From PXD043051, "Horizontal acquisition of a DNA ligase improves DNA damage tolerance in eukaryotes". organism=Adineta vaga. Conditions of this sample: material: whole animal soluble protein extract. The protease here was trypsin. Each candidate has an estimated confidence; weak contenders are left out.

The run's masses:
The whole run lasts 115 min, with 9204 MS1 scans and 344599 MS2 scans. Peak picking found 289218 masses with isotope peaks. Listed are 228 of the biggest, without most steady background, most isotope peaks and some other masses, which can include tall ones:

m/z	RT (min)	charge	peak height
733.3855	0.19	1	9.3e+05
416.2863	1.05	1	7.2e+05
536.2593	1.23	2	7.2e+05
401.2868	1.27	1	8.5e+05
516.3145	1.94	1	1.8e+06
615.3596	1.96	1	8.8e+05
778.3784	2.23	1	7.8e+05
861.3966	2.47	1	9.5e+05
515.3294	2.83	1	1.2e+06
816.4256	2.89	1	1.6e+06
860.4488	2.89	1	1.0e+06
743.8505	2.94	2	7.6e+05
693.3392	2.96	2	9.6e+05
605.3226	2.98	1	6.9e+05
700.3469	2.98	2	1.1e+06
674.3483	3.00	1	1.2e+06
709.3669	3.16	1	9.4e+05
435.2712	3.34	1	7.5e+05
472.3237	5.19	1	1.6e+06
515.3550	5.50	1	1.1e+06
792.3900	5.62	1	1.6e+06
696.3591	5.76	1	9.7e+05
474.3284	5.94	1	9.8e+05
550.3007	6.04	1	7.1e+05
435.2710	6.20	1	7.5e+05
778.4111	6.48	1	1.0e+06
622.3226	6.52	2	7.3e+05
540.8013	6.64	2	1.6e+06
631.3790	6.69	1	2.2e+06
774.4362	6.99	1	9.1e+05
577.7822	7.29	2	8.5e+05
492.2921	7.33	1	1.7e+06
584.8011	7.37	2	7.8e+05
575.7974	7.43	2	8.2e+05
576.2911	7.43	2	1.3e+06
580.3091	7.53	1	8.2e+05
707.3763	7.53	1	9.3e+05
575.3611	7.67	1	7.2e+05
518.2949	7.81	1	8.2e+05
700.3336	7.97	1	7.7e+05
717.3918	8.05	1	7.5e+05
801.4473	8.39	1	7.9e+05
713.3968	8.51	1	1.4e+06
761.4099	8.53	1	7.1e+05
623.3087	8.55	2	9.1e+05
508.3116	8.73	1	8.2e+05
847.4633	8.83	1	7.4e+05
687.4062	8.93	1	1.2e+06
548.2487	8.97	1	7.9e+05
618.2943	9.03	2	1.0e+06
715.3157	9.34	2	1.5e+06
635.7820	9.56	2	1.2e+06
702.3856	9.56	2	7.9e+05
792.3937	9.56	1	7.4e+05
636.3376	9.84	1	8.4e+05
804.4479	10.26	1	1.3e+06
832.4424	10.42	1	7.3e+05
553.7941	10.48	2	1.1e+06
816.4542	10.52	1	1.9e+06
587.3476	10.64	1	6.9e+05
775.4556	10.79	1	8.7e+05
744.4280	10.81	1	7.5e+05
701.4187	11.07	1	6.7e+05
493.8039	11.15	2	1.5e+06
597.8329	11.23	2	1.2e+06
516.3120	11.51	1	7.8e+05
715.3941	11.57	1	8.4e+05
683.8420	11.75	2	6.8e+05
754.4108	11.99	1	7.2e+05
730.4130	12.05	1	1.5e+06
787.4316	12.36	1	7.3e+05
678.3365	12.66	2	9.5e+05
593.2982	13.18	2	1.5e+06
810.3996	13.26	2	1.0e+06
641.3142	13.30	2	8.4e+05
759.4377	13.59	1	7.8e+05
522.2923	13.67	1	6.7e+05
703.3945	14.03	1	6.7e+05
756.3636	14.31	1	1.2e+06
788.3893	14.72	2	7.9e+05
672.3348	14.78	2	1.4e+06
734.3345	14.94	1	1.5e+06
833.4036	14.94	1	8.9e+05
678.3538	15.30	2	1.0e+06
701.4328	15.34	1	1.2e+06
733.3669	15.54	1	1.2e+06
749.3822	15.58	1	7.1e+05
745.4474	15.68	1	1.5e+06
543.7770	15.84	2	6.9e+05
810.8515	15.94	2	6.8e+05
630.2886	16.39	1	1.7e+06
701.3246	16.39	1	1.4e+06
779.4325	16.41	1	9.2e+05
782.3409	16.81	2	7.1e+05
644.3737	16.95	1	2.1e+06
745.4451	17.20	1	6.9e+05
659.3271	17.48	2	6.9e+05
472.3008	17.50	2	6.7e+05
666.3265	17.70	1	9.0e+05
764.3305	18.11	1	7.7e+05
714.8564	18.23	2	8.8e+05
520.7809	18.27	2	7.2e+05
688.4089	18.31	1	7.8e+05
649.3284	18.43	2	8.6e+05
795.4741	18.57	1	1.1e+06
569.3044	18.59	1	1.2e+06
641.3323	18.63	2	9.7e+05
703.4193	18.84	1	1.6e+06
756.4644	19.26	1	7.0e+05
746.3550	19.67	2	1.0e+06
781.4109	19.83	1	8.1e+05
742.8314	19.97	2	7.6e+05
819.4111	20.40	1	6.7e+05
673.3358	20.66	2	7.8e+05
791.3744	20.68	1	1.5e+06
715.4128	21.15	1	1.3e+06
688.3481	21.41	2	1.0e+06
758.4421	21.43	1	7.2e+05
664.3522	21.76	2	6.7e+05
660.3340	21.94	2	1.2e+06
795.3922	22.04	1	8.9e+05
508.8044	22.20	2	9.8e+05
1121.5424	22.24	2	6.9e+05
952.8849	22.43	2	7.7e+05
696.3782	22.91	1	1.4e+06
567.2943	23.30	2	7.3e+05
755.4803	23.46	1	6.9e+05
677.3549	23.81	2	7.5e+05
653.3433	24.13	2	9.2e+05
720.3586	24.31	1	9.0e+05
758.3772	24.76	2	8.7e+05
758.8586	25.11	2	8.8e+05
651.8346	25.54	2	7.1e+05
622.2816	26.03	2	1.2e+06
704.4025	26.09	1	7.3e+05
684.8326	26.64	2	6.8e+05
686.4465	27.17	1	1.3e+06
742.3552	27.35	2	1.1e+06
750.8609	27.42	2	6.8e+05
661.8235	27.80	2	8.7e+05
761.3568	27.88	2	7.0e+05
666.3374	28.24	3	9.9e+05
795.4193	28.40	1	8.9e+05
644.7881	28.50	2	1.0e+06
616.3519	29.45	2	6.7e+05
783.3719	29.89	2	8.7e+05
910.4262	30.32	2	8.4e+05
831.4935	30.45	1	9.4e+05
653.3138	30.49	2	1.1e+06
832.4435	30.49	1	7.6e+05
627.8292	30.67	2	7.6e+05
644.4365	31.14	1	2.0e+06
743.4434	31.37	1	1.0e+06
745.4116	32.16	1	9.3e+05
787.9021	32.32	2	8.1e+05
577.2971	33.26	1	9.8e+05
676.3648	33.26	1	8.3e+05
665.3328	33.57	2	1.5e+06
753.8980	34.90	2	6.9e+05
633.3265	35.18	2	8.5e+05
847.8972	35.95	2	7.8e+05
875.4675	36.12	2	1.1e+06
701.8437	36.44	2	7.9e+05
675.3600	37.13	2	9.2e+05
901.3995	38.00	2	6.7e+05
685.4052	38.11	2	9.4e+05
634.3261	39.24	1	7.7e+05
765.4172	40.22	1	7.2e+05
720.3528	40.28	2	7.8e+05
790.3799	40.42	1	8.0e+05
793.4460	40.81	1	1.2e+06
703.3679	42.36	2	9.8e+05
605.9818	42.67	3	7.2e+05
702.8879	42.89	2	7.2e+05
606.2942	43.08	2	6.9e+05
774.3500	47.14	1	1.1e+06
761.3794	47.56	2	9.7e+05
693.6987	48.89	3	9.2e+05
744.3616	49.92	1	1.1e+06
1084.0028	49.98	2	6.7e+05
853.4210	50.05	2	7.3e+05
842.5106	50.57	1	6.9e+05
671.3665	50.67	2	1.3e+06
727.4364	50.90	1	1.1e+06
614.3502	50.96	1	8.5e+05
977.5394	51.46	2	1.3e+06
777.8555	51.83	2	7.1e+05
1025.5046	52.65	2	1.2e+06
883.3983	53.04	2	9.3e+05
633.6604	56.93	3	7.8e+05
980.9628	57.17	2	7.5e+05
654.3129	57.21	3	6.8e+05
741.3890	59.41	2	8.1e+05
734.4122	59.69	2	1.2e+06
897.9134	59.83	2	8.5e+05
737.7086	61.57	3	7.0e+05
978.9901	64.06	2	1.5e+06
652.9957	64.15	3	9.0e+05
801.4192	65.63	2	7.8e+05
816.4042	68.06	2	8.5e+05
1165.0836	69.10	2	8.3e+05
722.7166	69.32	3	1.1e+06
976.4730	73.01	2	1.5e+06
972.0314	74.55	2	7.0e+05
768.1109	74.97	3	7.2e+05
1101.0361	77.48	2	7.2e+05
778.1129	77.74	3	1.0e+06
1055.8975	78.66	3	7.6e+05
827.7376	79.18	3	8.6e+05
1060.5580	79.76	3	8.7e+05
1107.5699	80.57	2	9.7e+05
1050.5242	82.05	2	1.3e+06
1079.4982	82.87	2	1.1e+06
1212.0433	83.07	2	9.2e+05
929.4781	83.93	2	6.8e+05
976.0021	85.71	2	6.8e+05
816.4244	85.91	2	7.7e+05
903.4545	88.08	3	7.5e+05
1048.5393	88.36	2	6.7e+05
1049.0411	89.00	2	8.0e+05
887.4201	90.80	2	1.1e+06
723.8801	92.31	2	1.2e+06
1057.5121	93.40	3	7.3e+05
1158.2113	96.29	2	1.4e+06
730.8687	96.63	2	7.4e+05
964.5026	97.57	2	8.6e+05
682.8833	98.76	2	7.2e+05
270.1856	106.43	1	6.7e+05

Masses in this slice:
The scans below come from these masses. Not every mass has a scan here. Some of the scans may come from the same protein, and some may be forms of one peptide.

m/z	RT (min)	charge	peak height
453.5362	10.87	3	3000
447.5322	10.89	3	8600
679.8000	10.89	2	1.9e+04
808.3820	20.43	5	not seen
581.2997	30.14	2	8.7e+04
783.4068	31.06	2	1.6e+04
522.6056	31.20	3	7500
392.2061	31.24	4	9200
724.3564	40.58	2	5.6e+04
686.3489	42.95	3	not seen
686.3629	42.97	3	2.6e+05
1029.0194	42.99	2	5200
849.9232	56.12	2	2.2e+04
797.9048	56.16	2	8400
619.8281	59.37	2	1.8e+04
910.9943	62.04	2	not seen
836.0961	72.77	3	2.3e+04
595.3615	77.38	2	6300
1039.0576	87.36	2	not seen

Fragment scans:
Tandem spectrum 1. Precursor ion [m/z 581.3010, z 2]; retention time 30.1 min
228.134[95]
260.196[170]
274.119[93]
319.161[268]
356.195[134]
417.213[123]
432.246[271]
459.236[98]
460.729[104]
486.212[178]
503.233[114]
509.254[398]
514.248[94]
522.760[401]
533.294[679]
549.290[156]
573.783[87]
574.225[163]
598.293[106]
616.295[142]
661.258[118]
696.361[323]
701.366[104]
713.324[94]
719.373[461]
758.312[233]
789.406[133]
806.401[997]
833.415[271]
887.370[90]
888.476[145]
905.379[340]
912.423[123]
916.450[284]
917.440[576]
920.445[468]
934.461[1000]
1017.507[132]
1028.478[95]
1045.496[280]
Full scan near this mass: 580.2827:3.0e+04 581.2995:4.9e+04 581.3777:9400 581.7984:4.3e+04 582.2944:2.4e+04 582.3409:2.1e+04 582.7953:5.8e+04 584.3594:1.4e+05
Candidate peptides:
1) VQQSWTIDGK | secure
Source protein: Peroxisomal multifunctional enzyme type 2 (EDS130_LOCUS2147, A0A813P1M9, Adineta ricciae)
Peak annotations: b2 228.13; int. SW 274.12; y3 319.16; b3 356.20; y4 432.25; y9-H2O(2+) 522.76; y5 533.29; y6-H2O 701.37; b6-NH3 713.32; y6 719.37; y7 806.40; y8-H2O 916.45; y8-NH3 917.44; y8 934.46; y9-NH3 1045.50

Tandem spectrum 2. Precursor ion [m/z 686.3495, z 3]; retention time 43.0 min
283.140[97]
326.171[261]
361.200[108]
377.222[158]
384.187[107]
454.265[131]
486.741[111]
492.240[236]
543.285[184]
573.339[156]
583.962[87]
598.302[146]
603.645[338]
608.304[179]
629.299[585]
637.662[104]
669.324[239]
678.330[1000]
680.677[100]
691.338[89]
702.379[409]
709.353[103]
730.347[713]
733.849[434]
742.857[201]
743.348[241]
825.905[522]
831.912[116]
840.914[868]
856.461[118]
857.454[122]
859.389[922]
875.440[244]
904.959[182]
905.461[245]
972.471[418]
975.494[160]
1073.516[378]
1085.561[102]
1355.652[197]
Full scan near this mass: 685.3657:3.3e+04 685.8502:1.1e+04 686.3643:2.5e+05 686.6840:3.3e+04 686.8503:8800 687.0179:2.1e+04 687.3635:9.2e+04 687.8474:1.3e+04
Candidate peptides:
1) FTKPVEPGQTIETHMWR | secure
Source protein: Peroxisomal multifunctional enzyme type 2 (EDS130_LOCUS2147, A0A813P1M9, Adineta ricciae)
Peak annotations: int. PGQ 283.14; int. PVE 326.17; y2 361.20; b3 377.22; int. PGQT 384.19; int. KPVE 454.27; y7(2+) 486.74; y3 492.24; b10(2+) 543.29; b5 573.34; y15(3+) 603.65; int. PVEPGQ 608.30; y4 629.30; y11-H2O(2+) 669.32; y11(2+) 678.33; parent-NH3(3+) 680.68; b6 702.38; y5 730.35; y12-H2O(2+) 733.85; y12(2+) 742.86; y14-H2O(2+) 831.91; y14(2+) 840.91; b8 856.46; y6 859.39; y15(2+) 904.96; y15(2+) iso1 905.46; y7 972.47; y8 1073.52; b10 1085.56; y11 1355.65

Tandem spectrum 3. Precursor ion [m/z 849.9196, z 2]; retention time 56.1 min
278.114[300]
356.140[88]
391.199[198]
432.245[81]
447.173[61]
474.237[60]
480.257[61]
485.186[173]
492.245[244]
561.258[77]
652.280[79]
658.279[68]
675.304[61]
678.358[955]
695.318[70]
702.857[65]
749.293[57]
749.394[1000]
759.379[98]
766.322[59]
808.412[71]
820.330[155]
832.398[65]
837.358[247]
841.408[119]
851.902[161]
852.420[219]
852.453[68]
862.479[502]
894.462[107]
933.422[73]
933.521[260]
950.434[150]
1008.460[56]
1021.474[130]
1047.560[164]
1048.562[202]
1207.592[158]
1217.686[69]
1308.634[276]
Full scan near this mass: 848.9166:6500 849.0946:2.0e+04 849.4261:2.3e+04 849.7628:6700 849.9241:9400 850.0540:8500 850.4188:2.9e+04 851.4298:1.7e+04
Candidate peptides:
1) YNITC[Carbamidomethyl]NAIAPTAFSR | secure
Source protein: Peroxisomal multifunctional enzyme type 2 (EDS130_LOCUS2147, A0A813P1M9, Adineta ricciae)
Peak annotations: b2 278.11; b3 391.20; b4-H2O 474.24; y4 480.26; b4 492.25; b5 652.28; y6 678.36; y13-NH3(2+) 702.86; b6-NH3 749.29; y7 749.39; y14-H2O(2+) 759.38; b6 766.32; b7-NH3 820.33; b7 837.36; parent-NH3(2+) 841.41; y8 862.48; b8-NH3 933.42; y9 933.52; b8 950.43; b9 1021.47; y10 1047.56; y10 iso1 1048.56; y11 1207.59; y12 1308.63

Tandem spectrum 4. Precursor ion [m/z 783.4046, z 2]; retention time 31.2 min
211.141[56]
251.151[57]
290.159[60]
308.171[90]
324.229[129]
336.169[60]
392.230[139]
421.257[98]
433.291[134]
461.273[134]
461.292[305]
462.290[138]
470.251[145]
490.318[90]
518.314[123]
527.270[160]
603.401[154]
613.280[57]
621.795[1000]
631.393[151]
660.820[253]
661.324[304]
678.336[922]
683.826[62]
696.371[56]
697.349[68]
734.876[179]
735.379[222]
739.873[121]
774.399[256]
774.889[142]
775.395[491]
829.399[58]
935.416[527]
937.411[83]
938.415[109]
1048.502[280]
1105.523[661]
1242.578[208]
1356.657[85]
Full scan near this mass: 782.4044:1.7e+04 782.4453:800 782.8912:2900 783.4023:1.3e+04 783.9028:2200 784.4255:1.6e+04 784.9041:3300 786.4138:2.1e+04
Candidate peptides:
1) PILHGLC[Carbamidomethyl]TFGHSAR | secure
Source protein: Peroxisomal multifunctional enzyme type 2 (EDS130_LOCUS2147, A0A813P1M9, Adineta ricciae)
Peak annotations: b2 211.14; int. LH 251.15; int. LHG 308.17; b3 324.23; int. ILHG 421.26; a4 433.29; b4 461.29; y4 470.25; a5 490.32; b5 518.31; y5 527.27; a6 603.40; y11-NH3(2+) 613.28; y11(2+) 621.80; b6 631.39; b12(2+) 660.82; b12(2+) iso1 661.32; y12(2+) 678.34; y13(2+) 734.88; y13(2+) iso1 735.38; parent-H2O(2+) 774.40; parent-NH3(2+) 774.89; y7 775.40; y8 935.42; y9 1048.50; y10 1105.52; y11 1242.58

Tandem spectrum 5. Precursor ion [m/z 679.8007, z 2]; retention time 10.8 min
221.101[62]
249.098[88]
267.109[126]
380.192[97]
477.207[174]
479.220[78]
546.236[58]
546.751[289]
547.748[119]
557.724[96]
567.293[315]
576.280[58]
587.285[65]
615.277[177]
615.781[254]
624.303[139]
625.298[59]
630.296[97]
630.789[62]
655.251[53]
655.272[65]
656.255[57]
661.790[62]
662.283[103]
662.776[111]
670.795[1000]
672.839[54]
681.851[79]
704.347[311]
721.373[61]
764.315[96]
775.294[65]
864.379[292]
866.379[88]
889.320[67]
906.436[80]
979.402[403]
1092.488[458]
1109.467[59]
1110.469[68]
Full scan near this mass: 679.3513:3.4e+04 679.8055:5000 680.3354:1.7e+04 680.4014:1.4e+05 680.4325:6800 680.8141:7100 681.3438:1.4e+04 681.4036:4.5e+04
Candidate peptides:
1) EHLDC[Carbamidomethyl]HGSFTR | secure
Source protein: 6-phosphogluconolactonase (EDS130_LOCUS2768, A0A813PYX9, Adineta ricciae)
Peak annotations: b2-H2O 249.10; b2 267.11; b3 380.19; b4-H2O 477.21; y9(2+) 546.75; y5 567.29; y10(2+) 615.28; y10(2+) iso1 615.78; b5 655.25; parent-H2O(2+) 670.80; y6 704.35; y7 864.38; y8 979.40; y9 1092.49

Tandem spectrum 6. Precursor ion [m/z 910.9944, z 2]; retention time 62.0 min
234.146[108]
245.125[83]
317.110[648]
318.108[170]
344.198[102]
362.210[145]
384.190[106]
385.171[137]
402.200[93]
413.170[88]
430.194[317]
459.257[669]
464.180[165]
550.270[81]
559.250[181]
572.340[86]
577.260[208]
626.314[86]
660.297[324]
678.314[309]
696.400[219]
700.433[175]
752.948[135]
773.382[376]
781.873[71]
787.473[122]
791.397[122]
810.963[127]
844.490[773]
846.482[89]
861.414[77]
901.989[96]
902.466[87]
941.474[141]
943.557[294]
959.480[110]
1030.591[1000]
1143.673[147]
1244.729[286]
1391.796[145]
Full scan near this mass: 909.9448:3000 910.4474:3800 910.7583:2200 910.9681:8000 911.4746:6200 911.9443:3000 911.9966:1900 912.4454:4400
Candidate peptides: unknown

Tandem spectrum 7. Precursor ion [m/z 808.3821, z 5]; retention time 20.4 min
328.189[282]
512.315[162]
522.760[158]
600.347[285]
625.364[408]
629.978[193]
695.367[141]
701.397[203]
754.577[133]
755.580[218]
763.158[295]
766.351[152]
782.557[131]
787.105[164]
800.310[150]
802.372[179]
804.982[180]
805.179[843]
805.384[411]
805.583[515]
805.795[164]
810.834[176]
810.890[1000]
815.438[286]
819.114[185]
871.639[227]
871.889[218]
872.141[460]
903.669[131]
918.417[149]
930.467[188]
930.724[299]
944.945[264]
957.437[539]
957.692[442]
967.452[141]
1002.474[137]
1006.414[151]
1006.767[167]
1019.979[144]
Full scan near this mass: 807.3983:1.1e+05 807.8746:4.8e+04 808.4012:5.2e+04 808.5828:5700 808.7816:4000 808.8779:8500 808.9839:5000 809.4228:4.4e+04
Candidate peptides: no reliable match

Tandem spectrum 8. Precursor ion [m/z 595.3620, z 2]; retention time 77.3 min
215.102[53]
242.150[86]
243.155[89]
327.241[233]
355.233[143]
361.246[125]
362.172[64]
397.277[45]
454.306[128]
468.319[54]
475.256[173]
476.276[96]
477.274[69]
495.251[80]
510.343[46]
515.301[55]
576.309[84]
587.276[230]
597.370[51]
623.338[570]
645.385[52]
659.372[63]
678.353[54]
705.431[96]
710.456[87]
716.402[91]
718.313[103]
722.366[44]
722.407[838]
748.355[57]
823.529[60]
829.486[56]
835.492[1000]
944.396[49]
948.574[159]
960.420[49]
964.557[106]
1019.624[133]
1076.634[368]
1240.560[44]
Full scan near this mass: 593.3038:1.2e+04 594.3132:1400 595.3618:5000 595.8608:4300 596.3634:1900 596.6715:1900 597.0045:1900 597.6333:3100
Candidate peptides:
1) IGAIIVFDITK | secure
Source protein: Peroxisomal multifunctional enzyme type 2 (EDS130_LOCUS2147, A0A813P1M9, Adineta ricciae)
Peak annotations: b3 242.15; a4 327.24; b4 355.23; y3 361.25; int. VFD 362.17; b5 468.32; int. IVFD 475.26; y4 476.28; y5 623.34; y6 722.41; b8 829.49; y7 835.49; y8 948.57; y9 1019.62; y10 1076.63

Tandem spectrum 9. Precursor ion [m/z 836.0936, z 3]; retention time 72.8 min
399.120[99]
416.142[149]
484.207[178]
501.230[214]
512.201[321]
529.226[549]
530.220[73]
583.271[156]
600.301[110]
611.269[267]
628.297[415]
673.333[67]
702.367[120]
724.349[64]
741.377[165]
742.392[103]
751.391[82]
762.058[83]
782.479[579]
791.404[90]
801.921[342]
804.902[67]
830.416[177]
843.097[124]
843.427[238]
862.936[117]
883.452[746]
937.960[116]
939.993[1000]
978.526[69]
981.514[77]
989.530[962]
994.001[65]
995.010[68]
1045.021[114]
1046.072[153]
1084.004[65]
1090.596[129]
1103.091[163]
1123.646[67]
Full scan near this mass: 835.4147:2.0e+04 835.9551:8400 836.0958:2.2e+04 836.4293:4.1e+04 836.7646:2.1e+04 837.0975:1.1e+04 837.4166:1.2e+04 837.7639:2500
Candidate peptides:
1) GDENLVIFNM[Oxidation]NVDAEKEVLNVK | uncertain
Source protein: 6-phosphogluconolactonase (EDS130_LOCUS2768, A0A813PYX9, Adineta ricciae), if the peptide is right
Peak annotations: b4-NH3 399.12; b4 416.14; a5 501.23; b5-NH3 512.20; b5 529.23; a6 600.30; b6-NH3 611.27; b6 628.30; b7-NH3 724.35; b7 741.38; parent-NH3(3+) 830.42; y15(2+) 883.45; y16(2+) 939.99; y17(2+) 989.53; y18(2+) 1046.07; y19(2+) 1103.09

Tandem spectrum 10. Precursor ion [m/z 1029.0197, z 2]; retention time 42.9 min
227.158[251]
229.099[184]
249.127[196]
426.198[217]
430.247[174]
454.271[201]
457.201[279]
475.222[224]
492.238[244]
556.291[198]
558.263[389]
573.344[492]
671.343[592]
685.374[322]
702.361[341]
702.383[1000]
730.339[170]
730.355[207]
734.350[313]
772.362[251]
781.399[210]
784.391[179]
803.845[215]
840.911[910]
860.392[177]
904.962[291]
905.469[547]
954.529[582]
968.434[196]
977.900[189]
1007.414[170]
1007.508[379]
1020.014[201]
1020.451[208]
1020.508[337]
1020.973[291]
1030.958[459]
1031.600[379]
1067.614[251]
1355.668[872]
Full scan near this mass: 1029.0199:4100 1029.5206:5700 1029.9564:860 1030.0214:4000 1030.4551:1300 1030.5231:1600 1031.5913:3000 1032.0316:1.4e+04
The same neutral mass as scan 2, at another charge and at about the same time. Recurring here: that scan's b5, b6, y3, y5, y11, y14(2+) and y15(2+).
Candidate peptides:
1) FTKPVEPGQTIETHMWR | probable
Source protein: Peroxisomal multifunctional enzyme type 2 (EDS130_LOCUS2147, A0A813P1M9, Adineta ricciae)
Peak annotations: b2 249.13; y3-NH3 475.22; y3 492.24; b5 573.34; b6 702.38; y5 730.34; y12-NH3(2+) 734.35; y14(2+) 840.91; y15(2+) 904.96; y15(2+) iso1 905.47; parent-H2O(2+) 1020.01; parent-NH3(2+) 1020.51; y11 1355.67

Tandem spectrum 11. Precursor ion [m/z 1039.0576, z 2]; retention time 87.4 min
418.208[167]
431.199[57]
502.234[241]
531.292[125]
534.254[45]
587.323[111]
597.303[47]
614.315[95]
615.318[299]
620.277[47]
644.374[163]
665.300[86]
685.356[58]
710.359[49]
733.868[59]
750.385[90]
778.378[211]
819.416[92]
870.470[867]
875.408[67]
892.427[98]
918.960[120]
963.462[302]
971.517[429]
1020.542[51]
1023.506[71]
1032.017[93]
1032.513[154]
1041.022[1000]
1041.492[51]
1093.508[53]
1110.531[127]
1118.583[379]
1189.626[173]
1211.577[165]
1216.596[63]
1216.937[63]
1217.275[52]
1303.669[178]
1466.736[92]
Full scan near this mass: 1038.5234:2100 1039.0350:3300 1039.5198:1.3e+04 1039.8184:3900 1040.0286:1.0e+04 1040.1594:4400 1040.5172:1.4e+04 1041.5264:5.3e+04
Candidate peptides: no confident match

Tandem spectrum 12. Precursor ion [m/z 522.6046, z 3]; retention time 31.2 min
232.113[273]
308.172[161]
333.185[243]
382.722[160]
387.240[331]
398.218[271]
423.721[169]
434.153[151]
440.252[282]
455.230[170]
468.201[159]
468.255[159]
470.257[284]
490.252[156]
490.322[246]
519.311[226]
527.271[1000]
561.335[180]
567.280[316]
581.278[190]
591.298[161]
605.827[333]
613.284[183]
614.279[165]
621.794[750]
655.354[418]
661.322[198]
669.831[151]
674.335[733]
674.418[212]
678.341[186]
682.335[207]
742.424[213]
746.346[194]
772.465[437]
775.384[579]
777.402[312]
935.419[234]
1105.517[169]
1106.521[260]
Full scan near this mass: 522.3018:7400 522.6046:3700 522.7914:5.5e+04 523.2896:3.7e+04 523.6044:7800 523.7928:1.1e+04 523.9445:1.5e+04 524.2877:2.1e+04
Same neutral mass as scan 4, in a different charge state and at about the same time. Shared peaks include that scan's y5, y7, y8, y10, y11(2+) and y12(2+).
Candidate peptides:
1) PILHGLC[Carbamidomethyl]TFGHSAR | secure
Source protein: Peroxisomal multifunctional enzyme type 2 (EDS130_LOCUS2147, A0A813P1M9, Adineta ricciae)
Peak annotations: int. LHG 308.17; y3 333.19; int. HGLC[Carbamidomethyl] 468.20; y13(3+) 490.25; y5 527.27; y11-NH3(2+) 613.28; y11(2+) 621.79; y12-NH3(2+) 669.83; y6 674.34; y12(2+) 678.34; y7 775.38; y8 935.42; y10 1105.52

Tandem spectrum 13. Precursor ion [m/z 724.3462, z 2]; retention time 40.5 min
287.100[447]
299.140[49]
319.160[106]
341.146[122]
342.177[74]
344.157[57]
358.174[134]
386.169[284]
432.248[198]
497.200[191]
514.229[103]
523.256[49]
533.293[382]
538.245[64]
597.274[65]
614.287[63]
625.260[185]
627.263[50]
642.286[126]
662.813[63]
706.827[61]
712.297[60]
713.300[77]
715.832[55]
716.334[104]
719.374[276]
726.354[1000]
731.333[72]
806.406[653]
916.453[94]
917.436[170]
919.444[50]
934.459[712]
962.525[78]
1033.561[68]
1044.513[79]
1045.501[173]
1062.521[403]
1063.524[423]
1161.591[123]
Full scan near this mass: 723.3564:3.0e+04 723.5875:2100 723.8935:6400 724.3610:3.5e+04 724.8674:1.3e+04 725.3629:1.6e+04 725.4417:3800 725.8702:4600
Compared with scan 1, this peptide measures about 286.09 Da heavier. The peaks in common include scan 1's y3, y4, y5, y6, y7 and y8. Shifted by that mass: scan 1's b2 to 514.23 (b5 here), b3 to 642.29 (b6 here).
Candidate peptides:
1) DGNVQQSWTIDGK | secure
Source protein: Peroxisomal multifunctional enzyme type 2 (EDS130_LOCUS2147, A0A813P1M9, Adineta ricciae)
Peak annotations: b3 287.10; y3 319.16; int. NVQ 342.18; int. QQS 344.16; a4 358.17; b4 386.17; y4 432.25; b5-NH3 497.20; b5 514.23; y9-NH3(2+) 523.26; y5 533.29; a6 614.29; b6-NH3 625.26; b6 642.29; b7-NH3 712.30; parent-NH3(2+) 715.83; y6 719.37; y7 806.41; y8-H2O 916.45; y8-NH3 917.44; y8 934.46; y9-H2O 1044.51; y9-NH3 1045.50; y9 1062.52; y9 iso1 1063.52; y10 1161.59

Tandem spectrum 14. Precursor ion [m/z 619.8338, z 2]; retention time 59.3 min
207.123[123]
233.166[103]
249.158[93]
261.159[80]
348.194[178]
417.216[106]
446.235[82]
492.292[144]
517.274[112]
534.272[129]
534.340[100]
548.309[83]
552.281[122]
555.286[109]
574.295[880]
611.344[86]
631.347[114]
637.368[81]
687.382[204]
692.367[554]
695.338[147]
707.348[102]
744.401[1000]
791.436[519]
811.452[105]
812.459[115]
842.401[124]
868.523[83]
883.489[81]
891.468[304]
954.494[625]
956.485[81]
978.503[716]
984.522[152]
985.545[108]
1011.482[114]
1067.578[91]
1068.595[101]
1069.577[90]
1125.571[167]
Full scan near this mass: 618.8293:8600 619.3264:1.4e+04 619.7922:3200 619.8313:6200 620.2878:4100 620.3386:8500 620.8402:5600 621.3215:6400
Candidate peptides:
1) IFSFGLGSAPSR | secure
Source protein: von Willebrand factor type A domain containing protein (JYZ213_LOCUS27965, A0A814XTN6, Adineta steineri)
Peak annotations: a2 233.17; b2 261.16; b3 348.19; y9(2+) 446.24; y5 517.27; b5-H2O 534.27; b5 552.28; y6 574.30; y7 687.38; y8 744.40; y9 891.47; y10 978.50; y11 1125.57

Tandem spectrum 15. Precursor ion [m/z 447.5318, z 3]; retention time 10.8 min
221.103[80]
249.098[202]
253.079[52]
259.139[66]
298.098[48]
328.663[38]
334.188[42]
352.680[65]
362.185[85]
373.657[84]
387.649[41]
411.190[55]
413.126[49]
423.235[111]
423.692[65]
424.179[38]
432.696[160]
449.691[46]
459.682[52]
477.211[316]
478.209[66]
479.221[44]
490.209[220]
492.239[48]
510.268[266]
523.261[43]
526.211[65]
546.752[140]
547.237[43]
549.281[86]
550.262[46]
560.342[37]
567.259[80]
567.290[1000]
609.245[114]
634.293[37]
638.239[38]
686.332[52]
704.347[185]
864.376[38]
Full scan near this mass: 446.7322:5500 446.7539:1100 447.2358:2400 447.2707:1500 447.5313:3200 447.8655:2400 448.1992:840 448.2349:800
Relative to scan 5, the neutral mass is about 18.01 Da lighter. Recurring here: that scan's y5, y6, y7 and y9(2+). Moved by the same mass: scan 5's b2 to 249.10, b3 to 362.19.
Candidate peptides:
1) [Glu->pyro-Glu]-EHLDC[Carbamidomethyl]HGSFTR | favoured
Source protein: 6-phosphogluconolactonase (EDS130_LOCUS2768, A0A813PYX9, Adineta ricciae), if the peptide is right
Peak annotations: a2 221.10; b2 249.10; y2-NH3 259.14; int. C[Carbamidomethyl]H 298.10; a3 334.19; y6(2+) 352.68; b3 362.19; b6(2+) 387.65; int. DC[Carbamidomethyl]H 413.13; y3 423.24; y7-H2O(2+) 423.69; y7-NH3(2+) 424.18; y7(2+) 432.70; b8(2+) 459.68; b4 477.21; y8(2+) 490.21; y4 510.27; int. HLDC[Carbamidomethyl] 526.21; y9(2+) 546.75; y5-H2O 549.28; y5-NH3 550.26; y5 567.29; y6-H2O 686.33; y6 704.35; y7 864.38

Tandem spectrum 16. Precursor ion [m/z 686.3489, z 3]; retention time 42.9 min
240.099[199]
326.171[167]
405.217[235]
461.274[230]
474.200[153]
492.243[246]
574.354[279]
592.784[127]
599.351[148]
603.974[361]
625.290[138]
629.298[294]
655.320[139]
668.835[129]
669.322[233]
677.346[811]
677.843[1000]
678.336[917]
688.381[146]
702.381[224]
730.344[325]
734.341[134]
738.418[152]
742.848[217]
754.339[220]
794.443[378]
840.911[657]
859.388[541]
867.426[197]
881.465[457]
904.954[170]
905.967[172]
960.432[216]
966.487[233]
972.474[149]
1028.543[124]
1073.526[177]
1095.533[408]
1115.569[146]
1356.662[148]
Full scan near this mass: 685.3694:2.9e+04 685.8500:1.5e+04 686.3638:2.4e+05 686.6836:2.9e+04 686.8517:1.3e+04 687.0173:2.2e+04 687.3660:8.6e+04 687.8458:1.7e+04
Same neutral mass as scan 10, at another charge and at about the same time. Recurring here: scan 10's b6, y3, y5, y14(2+) and y15(2+).
Candidate peptides:
1) FTKPVEPGQTIETHMWR | secure
Source protein: Peroxisomal multifunctional enzyme type 2 (EDS130_LOCUS2147, A0A813P1M9, Adineta ricciae)
Peak annotations: int. PVE 326.17; y3 492.24; y9-NH3(2+) 592.78; y4 629.30; y11-H2O(2+) 669.32; y11(2+) 678.34; b6 702.38; y5 730.34; y12-NH3(2+) 734.34; y12(2+) 742.85; y14(2+) 840.91; y6 859.39; y15(2+) 904.95; y7 972.47; y8 1073.53

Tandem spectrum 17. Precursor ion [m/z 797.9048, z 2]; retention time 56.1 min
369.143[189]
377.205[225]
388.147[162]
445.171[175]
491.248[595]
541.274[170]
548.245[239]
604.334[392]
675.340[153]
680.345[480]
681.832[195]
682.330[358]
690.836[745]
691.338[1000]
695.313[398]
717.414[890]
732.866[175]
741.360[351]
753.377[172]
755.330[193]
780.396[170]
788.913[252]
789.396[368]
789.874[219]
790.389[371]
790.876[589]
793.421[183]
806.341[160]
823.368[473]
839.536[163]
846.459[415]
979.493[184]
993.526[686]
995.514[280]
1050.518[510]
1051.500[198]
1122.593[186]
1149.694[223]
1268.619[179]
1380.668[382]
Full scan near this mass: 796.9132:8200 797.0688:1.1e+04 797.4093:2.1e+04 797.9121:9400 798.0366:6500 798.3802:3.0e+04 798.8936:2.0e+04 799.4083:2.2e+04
Candidate peptides:
1) LTSDGQFELLNETK | secure
Source protein: 6-phosphogluconolactonase (EDS130_LOCUS2768, A0A813PYX9, Adineta ricciae)
Peak annotations: y3 377.21; int. SDGQ 388.15; y4 491.25; y5 604.33; y12-H2O(2+) 681.83; y12-NH3(2+) 682.33; y12(2+) 690.84; y12(2+) iso1 691.34; y6 717.41; y13(2+) 741.36; parent-NH3(2+) 789.40; y7 846.46; y8 993.53; y12 1380.67

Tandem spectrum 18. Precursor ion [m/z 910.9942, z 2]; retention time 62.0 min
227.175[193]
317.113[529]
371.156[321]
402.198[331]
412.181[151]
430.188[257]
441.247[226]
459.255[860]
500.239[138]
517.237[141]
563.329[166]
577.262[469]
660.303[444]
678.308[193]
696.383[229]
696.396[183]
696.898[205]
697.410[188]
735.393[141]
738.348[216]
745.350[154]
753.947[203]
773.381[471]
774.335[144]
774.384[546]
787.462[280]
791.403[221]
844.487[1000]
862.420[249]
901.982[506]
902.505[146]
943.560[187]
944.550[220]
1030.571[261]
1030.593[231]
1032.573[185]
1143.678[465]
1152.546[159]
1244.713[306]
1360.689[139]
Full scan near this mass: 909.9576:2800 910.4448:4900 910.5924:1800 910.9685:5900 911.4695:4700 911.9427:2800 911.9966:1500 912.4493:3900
Candidate peptides:
1) SNDIFTISVGSLKP[Oxidation]QAK | favoured
Source protein: von Willebrand factor type A domain containing protein (JYZ213_LOCUS27965, A0A814XTN6, Adineta steineri), if the peptide is right
Peak annotations: b3 317.11; a4 402.20; b4-H2O 412.18; b4 430.19; y4-H2O 441.25; y4 459.26; y11-H2O(2+) 563.33; b5 577.26; b6-H2O 660.30; b6 678.31; y13(2+) 696.40; y13(2+) iso1 696.90; b7-H2O 773.38; y7 787.46; b7 791.40; y8 844.49; parent-H2O(2+) 901.98; y9 943.56; y10 1030.59; y11 1143.68; y12 1244.71

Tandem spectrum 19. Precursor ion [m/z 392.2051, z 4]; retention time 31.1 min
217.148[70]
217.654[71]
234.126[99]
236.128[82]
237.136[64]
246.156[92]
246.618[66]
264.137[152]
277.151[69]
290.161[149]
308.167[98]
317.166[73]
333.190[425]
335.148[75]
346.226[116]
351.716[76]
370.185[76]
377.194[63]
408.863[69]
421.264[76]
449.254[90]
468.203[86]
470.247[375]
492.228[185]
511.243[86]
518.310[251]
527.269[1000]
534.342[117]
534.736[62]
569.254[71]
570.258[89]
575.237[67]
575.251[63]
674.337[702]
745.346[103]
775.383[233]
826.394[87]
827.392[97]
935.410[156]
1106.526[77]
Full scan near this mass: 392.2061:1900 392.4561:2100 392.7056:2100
Same neutral mass as scan 12, at another charge and at about the same time. Shared peaks include that scan's y3, y5, y6, y7 and y8.
Candidate peptides:
1) PILHGLC[Carbamidomethyl]TFGHSAR | secure
Source protein: Peroxisomal multifunctional enzyme type 2 (EDS130_LOCUS2147, A0A813P1M9, Adineta ricciae)
Peak annotations: y2 246.16; y5(2+) 264.14; y3 333.19; int. HGLC[Carbamidomethyl] 468.20; y4 470.25; b5 518.31; y5 527.27; y6 674.34; y7 775.38; y8 935.41

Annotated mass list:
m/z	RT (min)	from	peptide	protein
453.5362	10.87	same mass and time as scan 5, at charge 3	EHLDC[Carbamidomethyl]HGSFTR	6-phosphogluconolactonase (A0A813PYX9)
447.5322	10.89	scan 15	[Glu->pyro-Glu]-EHLDC[Carbamidomethyl]HGSFTR (uncertain)	6-phosphogluconolactonase (A0A813PYX9), if the peptide is right
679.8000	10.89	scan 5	EHLDC[Carbamidomethyl]HGSFTR	6-phosphogluconolactonase (A0A813PYX9)
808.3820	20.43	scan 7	unlabelled	-
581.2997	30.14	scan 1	VQQSWTIDGK	Peroxisomal multifunctional enzyme type 2 (A0A813P1M9)
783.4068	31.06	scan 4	PILHGLC[Carbamidomethyl]TFGHSAR	Peroxisomal multifunctional enzyme type 2 (A0A813P1M9)
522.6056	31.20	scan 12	PILHGLC[Carbamidomethyl]TFGHSAR	Peroxisomal multifunctional enzyme type 2 (A0A813P1M9)
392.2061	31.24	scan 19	PILHGLC[Carbamidomethyl]TFGHSAR	Peroxisomal multifunctional enzyme type 2 (A0A813P1M9)
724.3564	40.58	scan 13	DGNVQQSWTIDGK	Peroxisomal multifunctional enzyme type 2 (A0A813P1M9)
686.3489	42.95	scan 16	FTKPVEPGQTIETHMWR	Peroxisomal multifunctional enzyme type 2 (A0A813P1M9)
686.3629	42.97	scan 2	FTKPVEPGQTIETHMWR	Peroxisomal multifunctional enzyme type 2 (A0A813P1M9)
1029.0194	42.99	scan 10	FTKPVEPGQTIETHMWR	Peroxisomal multifunctional enzyme type 2 (A0A813P1M9)
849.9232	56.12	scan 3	YNITC[Carbamidomethyl]NAIAPTAFSR	Peroxisomal multifunctional enzyme type 2 (A0A813P1M9)
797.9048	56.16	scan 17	LTSDGQFELLNETK	6-phosphogluconolactonase (A0A813PYX9)
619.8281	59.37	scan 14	IFSFGLGSAPSR	von Willebrand factor type A domain containing protein (A0A814XTN6)
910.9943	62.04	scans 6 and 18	SNDIFTISVGSLKP[Oxidation]QAK (uncertain)	von Willebrand factor type A domain containing protein (A0A814XTN6), if the peptide is right
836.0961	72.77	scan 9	GDENLVIFNM[Oxidation]NVDAEKEVLNVK (uncertain)	6-phosphogluconolactonase (A0A813PYX9), if the peptide is right
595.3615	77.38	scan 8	IGAIIVFDITK	Peroxisomal multifunctional enzyme type 2 (A0A813P1M9)
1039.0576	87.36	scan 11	unlabelled	-

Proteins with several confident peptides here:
- Scans 1, 2, 3, 4, 8, 10, 12, 13, 16 and 19: 6 peptides of Peroxisomal multifunctional enzyme type 2 (EDS130_LOCUS2147, A0A813P1M9, Adineta ricciae). These scans cover residues 183-197, 508-521, 542-558 and 635-658 of its 739 residues.
- Scans 5 and 17: 2 peptides of 6-phosphogluconolactonase (EDS130_LOCUS2768, A0A813PYX9, Adineta ricciae). These scans cover residues 20-33 and 341-351 of its 407 residues. Scans 9 and 15 may belong here too.